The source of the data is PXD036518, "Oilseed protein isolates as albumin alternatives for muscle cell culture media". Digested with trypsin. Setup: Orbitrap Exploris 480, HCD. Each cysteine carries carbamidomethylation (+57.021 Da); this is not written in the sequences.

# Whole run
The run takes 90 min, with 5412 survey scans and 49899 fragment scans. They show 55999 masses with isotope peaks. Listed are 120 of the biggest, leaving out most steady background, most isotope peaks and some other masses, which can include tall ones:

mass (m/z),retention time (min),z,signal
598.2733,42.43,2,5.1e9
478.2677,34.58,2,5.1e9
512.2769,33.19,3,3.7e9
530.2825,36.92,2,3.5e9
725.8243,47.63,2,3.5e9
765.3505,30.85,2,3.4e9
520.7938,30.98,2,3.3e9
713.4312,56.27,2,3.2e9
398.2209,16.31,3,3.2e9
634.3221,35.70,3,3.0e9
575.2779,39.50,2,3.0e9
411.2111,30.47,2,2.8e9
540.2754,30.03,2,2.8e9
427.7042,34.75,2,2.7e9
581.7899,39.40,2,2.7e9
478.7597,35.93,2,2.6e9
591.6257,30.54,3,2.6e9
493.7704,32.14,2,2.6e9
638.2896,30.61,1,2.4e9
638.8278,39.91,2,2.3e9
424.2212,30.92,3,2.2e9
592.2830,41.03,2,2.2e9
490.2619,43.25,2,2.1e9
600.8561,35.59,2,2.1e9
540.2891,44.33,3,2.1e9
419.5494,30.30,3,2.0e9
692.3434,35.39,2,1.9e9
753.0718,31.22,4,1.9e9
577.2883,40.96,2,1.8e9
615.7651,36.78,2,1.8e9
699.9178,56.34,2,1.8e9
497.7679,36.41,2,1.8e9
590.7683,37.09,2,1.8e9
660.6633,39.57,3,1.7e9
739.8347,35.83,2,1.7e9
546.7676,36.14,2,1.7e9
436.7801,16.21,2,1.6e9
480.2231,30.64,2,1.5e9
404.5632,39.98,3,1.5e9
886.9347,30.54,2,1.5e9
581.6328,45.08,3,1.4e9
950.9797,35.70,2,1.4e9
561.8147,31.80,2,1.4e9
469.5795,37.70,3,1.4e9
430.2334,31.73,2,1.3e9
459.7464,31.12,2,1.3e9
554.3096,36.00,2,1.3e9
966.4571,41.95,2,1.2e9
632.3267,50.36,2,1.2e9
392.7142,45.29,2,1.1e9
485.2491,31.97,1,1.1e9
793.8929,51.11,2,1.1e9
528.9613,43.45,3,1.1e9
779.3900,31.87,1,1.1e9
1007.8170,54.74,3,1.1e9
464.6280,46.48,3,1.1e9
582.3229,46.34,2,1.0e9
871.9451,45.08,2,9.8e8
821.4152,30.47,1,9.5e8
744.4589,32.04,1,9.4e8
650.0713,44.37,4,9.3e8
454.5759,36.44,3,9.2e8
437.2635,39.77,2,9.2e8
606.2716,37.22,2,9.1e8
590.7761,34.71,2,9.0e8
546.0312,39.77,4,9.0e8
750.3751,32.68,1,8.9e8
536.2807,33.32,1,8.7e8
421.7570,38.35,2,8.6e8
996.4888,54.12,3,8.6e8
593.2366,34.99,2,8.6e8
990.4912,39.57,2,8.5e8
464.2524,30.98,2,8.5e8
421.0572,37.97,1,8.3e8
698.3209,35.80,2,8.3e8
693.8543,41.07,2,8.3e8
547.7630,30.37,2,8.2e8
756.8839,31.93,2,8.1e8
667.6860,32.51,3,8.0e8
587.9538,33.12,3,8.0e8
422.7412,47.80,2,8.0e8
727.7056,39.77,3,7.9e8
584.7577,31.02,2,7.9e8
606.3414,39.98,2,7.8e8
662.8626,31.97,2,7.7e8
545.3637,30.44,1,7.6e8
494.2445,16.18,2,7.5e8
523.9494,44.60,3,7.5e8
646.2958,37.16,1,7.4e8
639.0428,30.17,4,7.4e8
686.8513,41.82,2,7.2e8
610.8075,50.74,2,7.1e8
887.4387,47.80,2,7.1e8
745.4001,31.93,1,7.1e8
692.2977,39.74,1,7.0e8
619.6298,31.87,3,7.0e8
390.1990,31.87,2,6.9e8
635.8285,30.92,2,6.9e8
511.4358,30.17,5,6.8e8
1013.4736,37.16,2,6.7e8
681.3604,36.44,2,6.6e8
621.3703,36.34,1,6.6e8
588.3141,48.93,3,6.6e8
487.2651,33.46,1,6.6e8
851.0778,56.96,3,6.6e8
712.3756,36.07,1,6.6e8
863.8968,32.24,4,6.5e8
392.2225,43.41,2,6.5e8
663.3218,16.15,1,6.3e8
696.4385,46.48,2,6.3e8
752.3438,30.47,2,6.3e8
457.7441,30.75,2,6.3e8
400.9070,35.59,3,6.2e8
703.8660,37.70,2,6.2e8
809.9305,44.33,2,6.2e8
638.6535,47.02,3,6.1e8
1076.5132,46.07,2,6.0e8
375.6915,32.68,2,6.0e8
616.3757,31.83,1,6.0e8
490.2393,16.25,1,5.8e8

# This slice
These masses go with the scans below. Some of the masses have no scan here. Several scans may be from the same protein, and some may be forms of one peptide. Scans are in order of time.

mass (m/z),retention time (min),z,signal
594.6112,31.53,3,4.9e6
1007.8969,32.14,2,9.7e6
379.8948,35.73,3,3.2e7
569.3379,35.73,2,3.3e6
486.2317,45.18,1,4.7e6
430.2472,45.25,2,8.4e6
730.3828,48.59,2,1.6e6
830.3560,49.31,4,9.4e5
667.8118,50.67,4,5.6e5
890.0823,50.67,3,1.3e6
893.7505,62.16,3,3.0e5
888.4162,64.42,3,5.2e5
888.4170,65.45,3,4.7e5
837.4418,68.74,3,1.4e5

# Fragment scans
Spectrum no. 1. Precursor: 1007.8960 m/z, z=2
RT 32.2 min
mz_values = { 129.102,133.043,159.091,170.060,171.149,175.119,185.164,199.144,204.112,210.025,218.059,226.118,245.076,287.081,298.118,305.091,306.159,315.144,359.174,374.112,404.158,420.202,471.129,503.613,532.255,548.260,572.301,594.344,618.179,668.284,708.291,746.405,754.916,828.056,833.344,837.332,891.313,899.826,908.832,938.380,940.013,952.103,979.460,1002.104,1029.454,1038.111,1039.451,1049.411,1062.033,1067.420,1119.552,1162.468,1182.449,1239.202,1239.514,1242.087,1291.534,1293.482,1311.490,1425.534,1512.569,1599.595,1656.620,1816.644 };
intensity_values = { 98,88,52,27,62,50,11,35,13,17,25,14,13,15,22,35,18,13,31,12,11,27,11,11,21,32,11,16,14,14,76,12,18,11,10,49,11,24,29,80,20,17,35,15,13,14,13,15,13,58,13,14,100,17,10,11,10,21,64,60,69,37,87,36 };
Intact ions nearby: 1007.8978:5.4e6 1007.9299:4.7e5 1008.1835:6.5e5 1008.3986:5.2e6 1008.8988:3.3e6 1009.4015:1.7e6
Shortlist:
* VVCGSSNEDETECQNMR (0.99)
Fragment ions:
133.043: immonium C(cam)
171.149: a2
175.119: y1
199.144: b2
218.059: internal CG
245.076: internal ED
287.081: internal CGS-H2O
305.091: internal CGS
306.159: y2
359.174: b3
404.158: internal VCGS
420.202: y3
548.260: y4
708.291: y5
833.344: b8
837.332: y6
899.826: y15-H2O 2+
908.832: y15 2+
938.380: y7
1049.411: y8-H2O
1067.420: y8
1182.449: y9
1293.482: y10-H2O
1311.490: y10
1425.534: y11
1512.569: y12
1599.595: y13
1656.620: y14
1816.644: y15

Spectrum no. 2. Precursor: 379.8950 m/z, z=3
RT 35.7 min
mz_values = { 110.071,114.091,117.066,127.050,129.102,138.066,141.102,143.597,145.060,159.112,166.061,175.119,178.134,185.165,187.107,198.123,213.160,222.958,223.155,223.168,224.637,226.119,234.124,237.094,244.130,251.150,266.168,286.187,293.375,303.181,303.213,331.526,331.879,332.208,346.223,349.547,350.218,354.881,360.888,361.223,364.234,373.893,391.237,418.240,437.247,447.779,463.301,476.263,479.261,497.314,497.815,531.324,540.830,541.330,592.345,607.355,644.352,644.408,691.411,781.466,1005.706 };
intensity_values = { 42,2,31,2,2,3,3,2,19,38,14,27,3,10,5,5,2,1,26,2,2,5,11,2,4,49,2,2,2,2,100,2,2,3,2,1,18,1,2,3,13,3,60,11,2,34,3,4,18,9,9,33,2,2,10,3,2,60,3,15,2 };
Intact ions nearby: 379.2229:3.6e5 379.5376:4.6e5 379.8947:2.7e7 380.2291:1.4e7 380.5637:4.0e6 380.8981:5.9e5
Shortlist:
* GSVLHILDKR (0.99)
Fragment ions:
110.071: immonium H
117.066: a2
127.050: b2-H2O
143.597: y2-NH3 2+
145.060: b2
159.112: internal SV-CO
175.119: y1
185.165: internal VL-CO
187.107: internal SV
213.160: internal VL
223.155: internal LH-CO
226.119: b3-H2O
244.130: b3
251.150: internal LH
266.168: y4 2+
286.187: y2-NH3
303.213: y2
331.879: y8 3+
350.218: internal VLH
360.888: y9 3+
364.234: internal LHI
373.893: p-H2O 3+
391.237: y6 2+
418.240: y3
437.247: internal SVLH
447.779: y7 2+
463.301: internal VLHI
476.263: b5-H2O
479.261: internal HILD
497.314: y8 2+
497.815: y8 2+ isotope
531.324: y4
540.830: y9 2+
541.330: y9 2+ isotope
607.355: b6
644.408: y5
781.466: y6

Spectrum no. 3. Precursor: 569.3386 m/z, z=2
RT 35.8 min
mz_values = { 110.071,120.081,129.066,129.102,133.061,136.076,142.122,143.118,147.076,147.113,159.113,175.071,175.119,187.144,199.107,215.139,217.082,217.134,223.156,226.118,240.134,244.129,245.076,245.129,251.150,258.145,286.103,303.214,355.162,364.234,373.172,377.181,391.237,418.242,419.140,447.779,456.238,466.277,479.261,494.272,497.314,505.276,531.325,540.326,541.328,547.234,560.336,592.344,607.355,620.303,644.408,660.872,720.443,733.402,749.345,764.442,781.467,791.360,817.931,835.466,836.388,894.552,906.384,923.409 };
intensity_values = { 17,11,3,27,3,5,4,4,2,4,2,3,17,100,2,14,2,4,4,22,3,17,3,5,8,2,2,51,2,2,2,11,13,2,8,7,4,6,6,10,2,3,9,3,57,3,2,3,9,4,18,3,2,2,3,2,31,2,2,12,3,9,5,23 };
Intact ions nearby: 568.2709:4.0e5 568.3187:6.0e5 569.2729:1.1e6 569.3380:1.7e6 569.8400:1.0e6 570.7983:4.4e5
Same neutral mass as scan 2, at another charge and at about the same time. The peaks in common include scan 2's y2, y3, y4, y5, y6, y6 2+, y7 2+ and y8 2+.
Shortlist:
* GSVLHILDKR (0.99)
Fragment ions:
110.071: immonium H
175.119: y1
223.156: internal LH-CO
226.118: b3-H2O
244.129: b3
251.150: internal LH
303.214: y2
364.234: internal LHI
391.237: y6 2+
418.242: y3
447.779: y7 2+
466.277: a5
479.261: internal HILD
494.272: b5
497.314: y8 2+
531.325: y4
560.336: p-H2O 2+
607.355: b6
644.408: y5
720.443: b7
764.442: y6-NH3
781.467: y6
835.466: b8
894.552: y7

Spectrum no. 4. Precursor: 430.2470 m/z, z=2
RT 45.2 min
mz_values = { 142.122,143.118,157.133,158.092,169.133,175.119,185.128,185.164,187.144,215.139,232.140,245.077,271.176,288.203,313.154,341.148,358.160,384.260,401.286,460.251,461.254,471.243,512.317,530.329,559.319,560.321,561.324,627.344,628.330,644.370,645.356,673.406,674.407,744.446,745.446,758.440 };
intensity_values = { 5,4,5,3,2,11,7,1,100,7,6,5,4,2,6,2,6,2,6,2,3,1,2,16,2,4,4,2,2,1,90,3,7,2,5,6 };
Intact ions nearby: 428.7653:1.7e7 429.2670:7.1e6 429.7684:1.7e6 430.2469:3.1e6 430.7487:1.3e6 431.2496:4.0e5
Shortlist:
* TIDELLR (0.60)
* TIDQ(deam)LLR (0.25)
More than one sequence is compatible with the scan.
Fragment ions, taking the likeliest candidate:
158.092: y1-NH3
175.119: y1
187.144: a2
215.139: b2
245.077: internal DE
271.176: y2-NH3
288.203: y2
358.160: internal IDE
384.260: y3-NH3
401.286: y3
471.243: internal IDEL
512.317: y4-H2O
530.329: y4
627.344: y5-H2O
628.330: y5-NH3
645.356: y5
758.440: y6

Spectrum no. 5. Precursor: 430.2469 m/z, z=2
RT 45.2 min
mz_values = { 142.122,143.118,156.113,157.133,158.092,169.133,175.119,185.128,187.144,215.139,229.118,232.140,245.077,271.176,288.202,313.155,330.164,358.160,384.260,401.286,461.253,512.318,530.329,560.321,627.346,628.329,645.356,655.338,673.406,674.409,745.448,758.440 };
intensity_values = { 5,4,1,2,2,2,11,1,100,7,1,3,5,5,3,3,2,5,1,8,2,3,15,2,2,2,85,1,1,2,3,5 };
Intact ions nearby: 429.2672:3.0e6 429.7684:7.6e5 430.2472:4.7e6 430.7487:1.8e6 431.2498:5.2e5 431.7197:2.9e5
Shortlist:
* TIDELLR (0.60)
* TIDQ(deam)LLR (0.25)
More than one sequence is compatible with the scan.
Fragment ions, taking the likeliest candidate:
158.092: y1-NH3
175.119: y1
187.144: a2
215.139: b2
229.118: internal ID
245.077: internal DE
271.176: y2-NH3
288.202: y2
330.164: b3
358.160: internal IDE
384.260: y3-NH3
401.286: y3
512.318: y4-H2O
530.329: y4
627.346: y5-H2O
628.329: y5-NH3
645.356: y5
758.440: y6

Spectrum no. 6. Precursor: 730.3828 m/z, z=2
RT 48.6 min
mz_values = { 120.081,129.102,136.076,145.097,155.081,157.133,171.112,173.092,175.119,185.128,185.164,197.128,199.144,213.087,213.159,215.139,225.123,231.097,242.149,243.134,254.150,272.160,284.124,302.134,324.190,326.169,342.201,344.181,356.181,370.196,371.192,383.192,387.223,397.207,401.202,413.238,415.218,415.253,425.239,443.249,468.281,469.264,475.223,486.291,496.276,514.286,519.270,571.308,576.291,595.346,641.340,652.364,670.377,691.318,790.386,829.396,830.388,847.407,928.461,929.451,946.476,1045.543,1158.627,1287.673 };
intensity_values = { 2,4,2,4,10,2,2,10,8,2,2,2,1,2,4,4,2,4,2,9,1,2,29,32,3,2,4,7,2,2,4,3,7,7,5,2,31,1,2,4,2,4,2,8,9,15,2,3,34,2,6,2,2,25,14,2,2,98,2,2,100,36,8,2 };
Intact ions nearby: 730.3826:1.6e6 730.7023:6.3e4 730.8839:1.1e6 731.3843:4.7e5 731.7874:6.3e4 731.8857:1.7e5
Shortlist:
* ATELVVGVDGGGMVR (0.99)
Fragment ions:
145.097: a2
155.081: b2-H2O
173.092: b2
175.119: y1
185.164: internal LV-CO
199.144: internal VV
213.087: internal TE-H2O
213.159: internal LV
215.139: internal EL-CO
225.123: internal EL-H2O
231.097: internal TE
243.134: internal EL
284.124: b3-H2O
302.134: b3
324.190: internal ELV-H2O
326.169: internal TEL-H2O
342.201: internal ELV
344.181: internal TEL
371.192: internal VGVD
387.223: a4
397.207: b4-H2O
415.218: b4
443.249: internal TELV
486.291: a5
496.276: b5-H2O
514.286: b5
519.270: y5
571.308: y12-NH3 2+
576.291: y6
595.346: b6-H2O
652.364: b7-H2O
670.377: b7
691.318: y7
790.386: y8
829.396: y9-H2O
830.388: y9-NH3
847.407: y9
928.461: y10-H2O
929.451: y10-NH3
946.476: y10
1045.543: y11
1158.627: y12
1287.673: y13

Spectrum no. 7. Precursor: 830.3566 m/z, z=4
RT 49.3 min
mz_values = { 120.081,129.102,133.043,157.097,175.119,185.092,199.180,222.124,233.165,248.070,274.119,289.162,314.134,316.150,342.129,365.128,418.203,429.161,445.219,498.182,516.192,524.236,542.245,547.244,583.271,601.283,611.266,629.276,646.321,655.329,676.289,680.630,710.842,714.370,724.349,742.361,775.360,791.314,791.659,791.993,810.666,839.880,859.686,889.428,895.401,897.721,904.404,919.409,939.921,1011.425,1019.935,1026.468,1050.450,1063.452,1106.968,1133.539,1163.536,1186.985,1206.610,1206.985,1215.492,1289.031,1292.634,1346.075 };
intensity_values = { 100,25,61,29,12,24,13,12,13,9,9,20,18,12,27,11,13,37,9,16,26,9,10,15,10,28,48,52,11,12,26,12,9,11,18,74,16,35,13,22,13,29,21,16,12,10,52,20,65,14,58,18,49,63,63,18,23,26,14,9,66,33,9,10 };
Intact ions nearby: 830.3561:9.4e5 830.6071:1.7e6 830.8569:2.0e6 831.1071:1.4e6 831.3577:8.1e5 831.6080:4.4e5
Shortlist:
* SPEDSIIFGCSSCAEEEEKIMKDEEENR (0.98)
Fragment ions:
120.081: immonium F
133.043: immonium C(cam)
157.097: a2
175.119: y1
185.092: b2
248.070: internal CS
289.162: y2
314.134: b3
316.150: internal DSI
342.129: internal PED
365.128: internal FGC
418.203: y3
429.161: b4
498.182: b5-H2O
516.192: b5
542.245: internal PEDSI
547.244: y4
601.283: a6
611.266: b6-H2O
629.276: b6
646.321: y10 2+
655.329: internal PEDSII
676.289: y5
710.842: y11 2+
714.370: a7
724.349: b7-H2O
742.361: b7
775.360: y12 2+
791.314: y6
791.659: y19 3+
791.993: y19 3+ isotope
810.666: y20 3+
839.880: y13 2+
859.686: y21 3+
889.428: b8
895.401: y14-H2O 2+
904.404: y14 2+
919.409: y7
939.921: y15 2+
1011.425: y16-NH3 2+
1019.935: y16 2+
1050.450: y8
1063.452: y17 2+
1106.968: y18 2+
1163.536: y9
1186.985: y19 2+
1206.985: y20-NH3 2+
1215.492: y20 2+
1289.031: y21 2+

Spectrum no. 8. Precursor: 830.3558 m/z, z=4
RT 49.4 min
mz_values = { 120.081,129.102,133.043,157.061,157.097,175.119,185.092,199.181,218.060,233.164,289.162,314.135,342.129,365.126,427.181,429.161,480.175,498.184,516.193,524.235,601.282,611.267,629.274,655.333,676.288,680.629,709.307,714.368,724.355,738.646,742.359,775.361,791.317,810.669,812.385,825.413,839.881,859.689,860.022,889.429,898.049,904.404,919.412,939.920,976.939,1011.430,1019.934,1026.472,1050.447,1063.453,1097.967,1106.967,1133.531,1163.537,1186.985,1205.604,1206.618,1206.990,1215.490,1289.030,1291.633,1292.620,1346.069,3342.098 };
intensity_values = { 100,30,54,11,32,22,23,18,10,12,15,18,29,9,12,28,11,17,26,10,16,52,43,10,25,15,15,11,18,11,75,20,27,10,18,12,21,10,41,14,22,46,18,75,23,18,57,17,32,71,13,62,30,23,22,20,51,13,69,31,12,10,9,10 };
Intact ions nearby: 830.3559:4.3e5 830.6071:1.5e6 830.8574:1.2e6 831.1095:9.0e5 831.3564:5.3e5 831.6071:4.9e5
Same precursor as scan 7 and at about the same time. Recurring here: scan 7's y16 2+, y17 2+, y18 2+, y19 2+, y20 2+, y20 3+, y21 2+ and y21 3+.
Shortlist:
* SPEDSIIFGCSSCAEEEEKIMKDEEENR (0.98)
Fragment ions:
120.081: immonium F
133.043: immonium C(cam)
157.097: a2
175.119: y1
185.092: b2
218.060: internal GC
289.162: y2
314.135: b3
342.129: internal PED
365.126: internal FGC
429.161: b4
498.184: b5-H2O
516.193: b5
601.282: a6
611.267: b6-H2O
629.274: b6
655.333: internal PEDSII
676.288: y5
709.307: y17 3+
714.368: a7
724.355: b7-H2O
742.359: b7
775.361: y12 2+
791.317: y6
810.669: y20 3+
839.881: y13 2+
859.689: y21 3+
889.429: b8
904.404: y14 2+
919.412: y7
939.920: y15 2+
1011.430: y16-NH3 2+
1019.934: y16 2+
1050.447: y8
1063.453: y17 2+
1097.967: y18-H2O 2+
1106.967: y18 2+
1163.537: y9
1186.985: y19 2+
1206.990: y20-NH3 2+
1215.490: y20 2+
1289.030: y21 2+
1291.633: y10

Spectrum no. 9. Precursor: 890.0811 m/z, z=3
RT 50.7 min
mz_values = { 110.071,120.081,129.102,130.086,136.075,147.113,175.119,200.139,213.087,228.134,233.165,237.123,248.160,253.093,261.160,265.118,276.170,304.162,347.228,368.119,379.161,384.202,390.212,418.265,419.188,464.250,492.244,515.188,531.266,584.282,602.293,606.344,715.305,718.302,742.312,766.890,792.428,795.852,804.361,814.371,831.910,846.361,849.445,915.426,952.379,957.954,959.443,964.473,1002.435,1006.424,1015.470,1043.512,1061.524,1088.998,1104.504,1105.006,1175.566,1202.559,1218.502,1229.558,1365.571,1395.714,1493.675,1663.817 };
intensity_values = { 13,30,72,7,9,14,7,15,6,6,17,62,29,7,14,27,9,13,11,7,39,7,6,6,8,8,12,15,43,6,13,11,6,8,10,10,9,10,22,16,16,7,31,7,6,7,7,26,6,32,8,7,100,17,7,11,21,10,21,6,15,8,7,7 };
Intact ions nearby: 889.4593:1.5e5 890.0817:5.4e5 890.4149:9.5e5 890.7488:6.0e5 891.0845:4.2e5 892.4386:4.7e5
Shortlist:
* TYNIFDHDPDFKNPN(deam)GWSTAVTK (0.99)
Fragment ions:
110.071: immonium H
120.081: immonium F
129.102: y1-H2O
130.086: y1-NH3
136.075: immonium Y
147.113: y1
200.139: internal NI-CO
213.087: internal DP
228.134: internal NI
233.165: internal IF-CO
237.123: a2
248.160: y2
253.093: internal DH
261.160: internal IF
265.118: b2
276.170: internal FK
347.228: y3
368.119: internal DHD
379.161: b3
390.212: internal FKN
418.265: y4
464.250: a4
492.244: b4
515.188: internal FDHD
531.266: y10 2+
602.293: internal PDFKN
606.344: y6
792.428: y7
795.852: b13-NH3 2+
804.361: b13 2+
831.910: y15 2+
849.445: y8
957.954: y17 2+
964.473: y9
1006.424: b8
1015.470: y18 2+
1043.512: y10-H2O
1061.524: y10
1088.998: y19 2+
1175.566: y11
1202.559: y21 2+
1218.502: b10
1365.571: b11
1493.675: b12

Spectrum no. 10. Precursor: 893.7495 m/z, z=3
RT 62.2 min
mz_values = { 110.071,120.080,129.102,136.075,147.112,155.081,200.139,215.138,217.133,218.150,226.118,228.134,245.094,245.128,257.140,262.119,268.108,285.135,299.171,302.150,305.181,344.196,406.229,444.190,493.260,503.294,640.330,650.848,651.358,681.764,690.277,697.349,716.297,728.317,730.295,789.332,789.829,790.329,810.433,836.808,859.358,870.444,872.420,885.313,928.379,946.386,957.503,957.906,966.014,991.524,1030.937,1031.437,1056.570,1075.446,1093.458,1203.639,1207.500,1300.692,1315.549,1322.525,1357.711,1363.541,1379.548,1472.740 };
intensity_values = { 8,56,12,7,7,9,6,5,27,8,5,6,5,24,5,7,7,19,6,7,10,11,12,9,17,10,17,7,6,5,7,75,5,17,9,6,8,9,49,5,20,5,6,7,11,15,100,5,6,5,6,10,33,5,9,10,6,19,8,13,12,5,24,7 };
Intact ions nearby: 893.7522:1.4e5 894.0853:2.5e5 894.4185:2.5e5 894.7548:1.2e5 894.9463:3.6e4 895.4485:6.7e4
Shortlist:
* FHPM(ox)AQMSFNDGPFVFLGFSTSAK (0.98)
Fragment ions:
110.071: immonium H
120.080: immonium F
129.102: y1-H2O
147.112: y1
155.081: internal GP
200.139: y2-H2O
217.133: internal PF-CO
218.150: y2
245.094: internal PM(ox)
245.128: internal PF
257.140: a2
262.119: internal FN
285.135: b2
302.150: internal GPF
305.181: y3
344.196: internal PFV
406.229: y4
444.190: internal PM(ox)AQ
493.260: y5
640.330: y6
650.848: y12 2+
681.764: b12-NH3 2+
690.277: b12 2+
697.349: y7
728.317: b6
730.295: b13-NH3 2+
810.433: y8
859.358: b7
872.420: p-CH4SO 3+
928.379: b8-H2O
946.386: b8
957.503: y9
1056.570: y10
1075.446: b9-H2O
1093.458: b9
1203.639: y11
1207.500: b10
1300.692: y12
1315.549: b12-CH4SO
1322.525: b11
1357.711: y13
1379.548: b12
1472.740: y14

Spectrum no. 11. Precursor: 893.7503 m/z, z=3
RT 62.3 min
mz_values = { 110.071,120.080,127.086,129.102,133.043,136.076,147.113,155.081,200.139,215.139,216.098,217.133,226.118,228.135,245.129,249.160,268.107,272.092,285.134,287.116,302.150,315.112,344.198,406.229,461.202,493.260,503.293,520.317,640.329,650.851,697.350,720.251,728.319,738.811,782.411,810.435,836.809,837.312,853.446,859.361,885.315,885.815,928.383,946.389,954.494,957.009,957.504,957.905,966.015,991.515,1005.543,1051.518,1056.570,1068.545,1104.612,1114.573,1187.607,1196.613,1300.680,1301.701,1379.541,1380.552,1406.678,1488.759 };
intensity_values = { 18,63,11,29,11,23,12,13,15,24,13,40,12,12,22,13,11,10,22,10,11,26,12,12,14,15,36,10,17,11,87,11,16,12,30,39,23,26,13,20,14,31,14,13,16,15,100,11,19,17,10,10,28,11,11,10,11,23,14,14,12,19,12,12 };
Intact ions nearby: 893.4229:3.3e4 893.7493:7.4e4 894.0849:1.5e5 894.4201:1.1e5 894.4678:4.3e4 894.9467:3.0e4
The same precursor as scan 10 and at about the same time. The peaks in common include that scan's y5, y6, y7, y8, y9, y10, y12 and y12 2+.
Shortlist:
* FHPM(ox)AQMSFNDGPFVFLGFSTSAK (0.98)
Fragment ions:
110.071: immonium H
120.080: immonium F
127.086: internal GP-CO
129.102: y1-H2O
147.113: y1
155.081: internal GP
200.139: y2-H2O
217.133: internal PF-CO
245.129: internal PF
285.134: b2
302.150: internal GPF
344.198: internal PFV
406.229: y4
493.260: y5
640.329: y6
650.851: y12 2+
697.350: y7
728.319: b6
738.811: b13 2+
810.435: y8
859.361: b7
928.383: b8-H2O
946.389: b8
957.504: y9
1056.570: y10
1300.680: y12
1379.541: b12
1380.552: b12 isotope

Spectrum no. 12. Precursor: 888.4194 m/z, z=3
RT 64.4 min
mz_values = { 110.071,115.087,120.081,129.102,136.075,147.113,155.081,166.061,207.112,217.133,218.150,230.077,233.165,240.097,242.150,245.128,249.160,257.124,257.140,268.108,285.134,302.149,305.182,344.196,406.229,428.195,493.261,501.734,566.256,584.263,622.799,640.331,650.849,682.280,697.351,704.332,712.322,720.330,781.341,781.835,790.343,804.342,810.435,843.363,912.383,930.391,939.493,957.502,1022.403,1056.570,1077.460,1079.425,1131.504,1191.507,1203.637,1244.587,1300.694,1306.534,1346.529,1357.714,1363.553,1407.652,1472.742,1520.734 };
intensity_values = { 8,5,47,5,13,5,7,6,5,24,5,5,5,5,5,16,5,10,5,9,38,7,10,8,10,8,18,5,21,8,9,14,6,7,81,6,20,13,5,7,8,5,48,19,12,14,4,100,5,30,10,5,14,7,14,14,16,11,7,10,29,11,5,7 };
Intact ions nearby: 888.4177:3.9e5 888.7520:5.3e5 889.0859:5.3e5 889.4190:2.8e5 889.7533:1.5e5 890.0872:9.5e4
Relative to scan 10, the neutral mass is about 15.99 Da lighter. Shared peaks include that scan's y8, y9, y10, y11, y12, y12 2+, y13 and y14. Shifted by that mass: that scan's b6 to 712.322, b7 to 843.363, b8 to 930.391, b9 to 1077.460, b10 to 1191.507.
Shortlist:
* FHPMAQMSFNDGPFVFLGFSTSAK (0.99)
Fragment ions:
110.071: immonium H
120.081: immonium F
129.102: y1-H2O
147.113: y1
155.081: internal GP
217.133: internal PF-CO
218.150: y2
230.077: internal ND
245.128: internal PF
257.140: a2
285.134: b2
302.149: internal GPF
305.182: y3
344.196: internal PFV
406.229: y4
428.195: internal PMAQ
493.261: y5
566.256: b5-H2O
584.263: b5
640.331: y6
650.849: y12 2+
682.280: b12 2+
697.351: y7
712.322: b6
804.342: b14 2+
810.435: y8
843.363: b7
912.383: b8-H2O
930.391: b8
939.493: y9-H2O
957.502: y9
1056.570: y10
1077.460: b9
1191.507: b10
1203.637: y11
1300.694: y12
1306.534: b11
1346.529: b12-NH3
1357.714: y13
1363.553: b12
1472.742: y14

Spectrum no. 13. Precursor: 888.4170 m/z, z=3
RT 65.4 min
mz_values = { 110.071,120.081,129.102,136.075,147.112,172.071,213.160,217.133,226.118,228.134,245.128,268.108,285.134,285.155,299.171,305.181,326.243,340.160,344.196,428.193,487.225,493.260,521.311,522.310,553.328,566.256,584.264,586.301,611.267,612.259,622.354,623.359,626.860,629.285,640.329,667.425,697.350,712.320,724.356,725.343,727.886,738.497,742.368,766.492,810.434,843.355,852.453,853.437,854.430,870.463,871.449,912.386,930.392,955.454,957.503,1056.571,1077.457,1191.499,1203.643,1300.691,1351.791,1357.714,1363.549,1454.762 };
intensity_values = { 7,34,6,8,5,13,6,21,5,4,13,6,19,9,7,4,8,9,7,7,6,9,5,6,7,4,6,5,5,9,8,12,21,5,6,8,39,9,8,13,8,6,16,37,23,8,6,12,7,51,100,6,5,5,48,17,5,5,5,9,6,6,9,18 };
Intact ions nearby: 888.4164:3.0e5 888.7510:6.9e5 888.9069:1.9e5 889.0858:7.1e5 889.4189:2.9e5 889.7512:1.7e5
The same precursor as scan 12. The peaks in common include that scan's y6, y7, y8, y9, y10, y11, y12 and y13.
Shortlist:
* FHPMAQMSFNDGPFVFLGFSTSAK (0.99)
Fragment ions:
110.071: immonium H
120.081: immonium F
129.102: y1-H2O
147.112: y1
285.134: b2
305.181: y3
344.196: internal PFV
428.193: internal PMAQ
493.260: y5
566.256: b5-H2O
584.264: b5
640.329: y6
697.350: y7
712.320: b6
810.434: y8
843.355: b7
912.386: b8-H2O
930.392: b8
957.503: y9
1056.571: y10
1077.457: b9
1191.499: b10
1203.643: y11
1300.691: y12
1357.714: y13
1363.549: b12

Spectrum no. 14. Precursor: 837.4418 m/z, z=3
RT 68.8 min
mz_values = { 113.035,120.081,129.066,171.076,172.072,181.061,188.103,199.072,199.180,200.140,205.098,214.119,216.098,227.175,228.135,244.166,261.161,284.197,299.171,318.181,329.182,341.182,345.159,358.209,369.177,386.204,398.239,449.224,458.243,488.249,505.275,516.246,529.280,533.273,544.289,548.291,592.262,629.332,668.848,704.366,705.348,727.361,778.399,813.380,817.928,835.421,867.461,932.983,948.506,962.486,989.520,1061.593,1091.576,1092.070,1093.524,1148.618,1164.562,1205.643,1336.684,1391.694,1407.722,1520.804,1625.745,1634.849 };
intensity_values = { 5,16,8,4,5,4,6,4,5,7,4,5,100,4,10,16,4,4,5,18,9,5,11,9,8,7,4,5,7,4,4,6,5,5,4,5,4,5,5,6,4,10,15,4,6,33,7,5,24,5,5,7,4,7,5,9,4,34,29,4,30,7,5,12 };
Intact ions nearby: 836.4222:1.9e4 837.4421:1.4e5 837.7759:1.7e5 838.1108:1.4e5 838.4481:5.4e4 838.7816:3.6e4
Shortlist:
* TNIGFLMVNLAMGSILGPHWNPK (0.99)
Fragment ions:
120.081: immonium F
188.103: a2
199.072: b2-NH3
199.180: internal IL-CO
200.140: internal NI-CO
205.098: internal GF
214.119: internal VN
216.098: b2
227.175: internal IL
228.135: internal NI
244.166: y2
261.161: internal FL
284.197: internal ILG
299.171: internal NLA
318.181: internal IGF
329.182: b3
345.159: internal MVN
358.209: y3
369.177: b4-NH3
386.204: b4
398.239: internal VNLA
449.224: internal GFLM
458.243: internal LMVN
505.275: a5
516.246: b5-NH3
533.273: b5
544.289: y4
629.332: b6-NH3
668.848: y12 2+
704.366: y13 2+
778.399: y6
817.928: y15 2+
835.421: y7
867.461: y16 2+
932.983: y17 2+
948.506: y8
989.520: y18 2+
1061.593: y9
1091.576: y20 2+
1092.070: y20 2+ isotope
1148.618: y10
1205.643: y11
1336.684: y12
1407.722: y13
1520.804: y14
1634.849: y15

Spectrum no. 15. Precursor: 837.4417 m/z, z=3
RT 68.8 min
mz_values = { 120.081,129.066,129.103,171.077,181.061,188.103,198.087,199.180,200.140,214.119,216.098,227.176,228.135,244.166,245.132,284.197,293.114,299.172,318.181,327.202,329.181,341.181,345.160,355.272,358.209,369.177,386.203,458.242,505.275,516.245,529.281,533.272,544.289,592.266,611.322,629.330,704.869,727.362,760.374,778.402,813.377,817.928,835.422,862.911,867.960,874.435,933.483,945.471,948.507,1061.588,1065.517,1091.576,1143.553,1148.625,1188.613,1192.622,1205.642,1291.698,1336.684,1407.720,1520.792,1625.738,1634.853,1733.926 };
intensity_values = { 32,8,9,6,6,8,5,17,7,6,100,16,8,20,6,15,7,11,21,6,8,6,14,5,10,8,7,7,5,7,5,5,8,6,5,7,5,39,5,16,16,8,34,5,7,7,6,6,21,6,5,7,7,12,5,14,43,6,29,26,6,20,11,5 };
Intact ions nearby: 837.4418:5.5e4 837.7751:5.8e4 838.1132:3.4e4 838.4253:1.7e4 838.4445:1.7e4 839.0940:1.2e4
Same precursor as scan 14 and at about the same time. The peaks in common include scan 14's y10, y11, y12, y13, y14, y15, y15 2+ and y20 2+.
Shortlist:
* TNIGFLMVNLAMGSILGPHWNPK (0.99)
Fragment ions:
120.081: immonium F
129.103: y1-H2O
188.103: a2
198.087: b2-H2O
199.180: internal IL-CO
200.140: internal NI-CO
214.119: internal VN
216.098: b2
227.176: internal IL
228.135: internal NI
244.166: y2
245.132: internal LM
284.197: internal ILG
299.172: internal NLA
318.181: internal IGF
327.202: internal VNL
329.181: b3
341.181: y5 2+
345.160: internal MVN
358.209: y3
369.177: b4-NH3
386.203: b4
458.242: internal LMVN
505.275: a5
516.245: b5-NH3
533.272: b5
544.289: y4
629.330: b6-NH3
760.374: b7-NH3
778.402: y6
817.928: y15 2+
835.422: y7
948.507: y8
1061.588: y9
1091.576: y20 2+
1148.625: y10
1188.613: y11-NH3
1205.642: y11
1336.684: y12
1407.720: y13
1520.792: y14
1634.853: y15
1733.926: y16

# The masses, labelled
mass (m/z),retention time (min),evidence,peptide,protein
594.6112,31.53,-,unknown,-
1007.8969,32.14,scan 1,VVCGSSNEDETECQNMR,Cupin type-1 domain-containing protein (K7K4G2)
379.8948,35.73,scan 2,GSVLHILDKR,Cupin type-1 domain-containing protein (K7K4G2)
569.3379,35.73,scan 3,GSVLHILDKR,Cupin type-1 domain-containing protein (K7K4G2)
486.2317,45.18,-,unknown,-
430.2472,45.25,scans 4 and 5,TIDELLR (uncertain),-
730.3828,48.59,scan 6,ATELVVGVDGGGMVR,Cupin type-1 domain-containing protein (K7K4G2)
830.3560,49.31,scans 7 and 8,SPEDSIIFGCSSCAEEEEKIMKDEEENR,Cupin type-1 domain-containing protein (K7K4G2)
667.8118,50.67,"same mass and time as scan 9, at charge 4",TYNIFDHDPDFKNPN(deam)GWSTAVTK,Cupin type-1 domain-containing protein (K7K4G2)
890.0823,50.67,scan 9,TYNIFDHDPDFKNPN(deam)GWSTAVTK,Cupin type-1 domain-containing protein (K7K4G2)
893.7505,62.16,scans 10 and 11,FHPM(ox)AQMSFNDGPFVFLGFSTSAK,Cupin type-1 domain-containing protein (K7K4G2)
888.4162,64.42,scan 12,FHPMAQMSFNDGPFVFLGFSTSAK,Cupin type-1 domain-containing protein (K7K4G2)
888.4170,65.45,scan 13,FHPMAQMSFNDGPFVFLGFSTSAK,Cupin type-1 domain-containing protein (K7K4G2)
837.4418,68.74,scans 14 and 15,TNIGFLMVNLAMGSILGPHWNPK,Cupin type-1 domain-containing protein (K7K4G2)

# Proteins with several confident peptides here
- Scans 1, 2, 3, 6, 7, 8, 9, 10, 11, 12, 13, 14 and 15: 7 peptides of Cupin type-1 domain-containing protein (LOC100780895, K7K4G2). These scans cover residues 238-260, 269-323, 337-360, 371-380 and 399-426 of its 614 residues.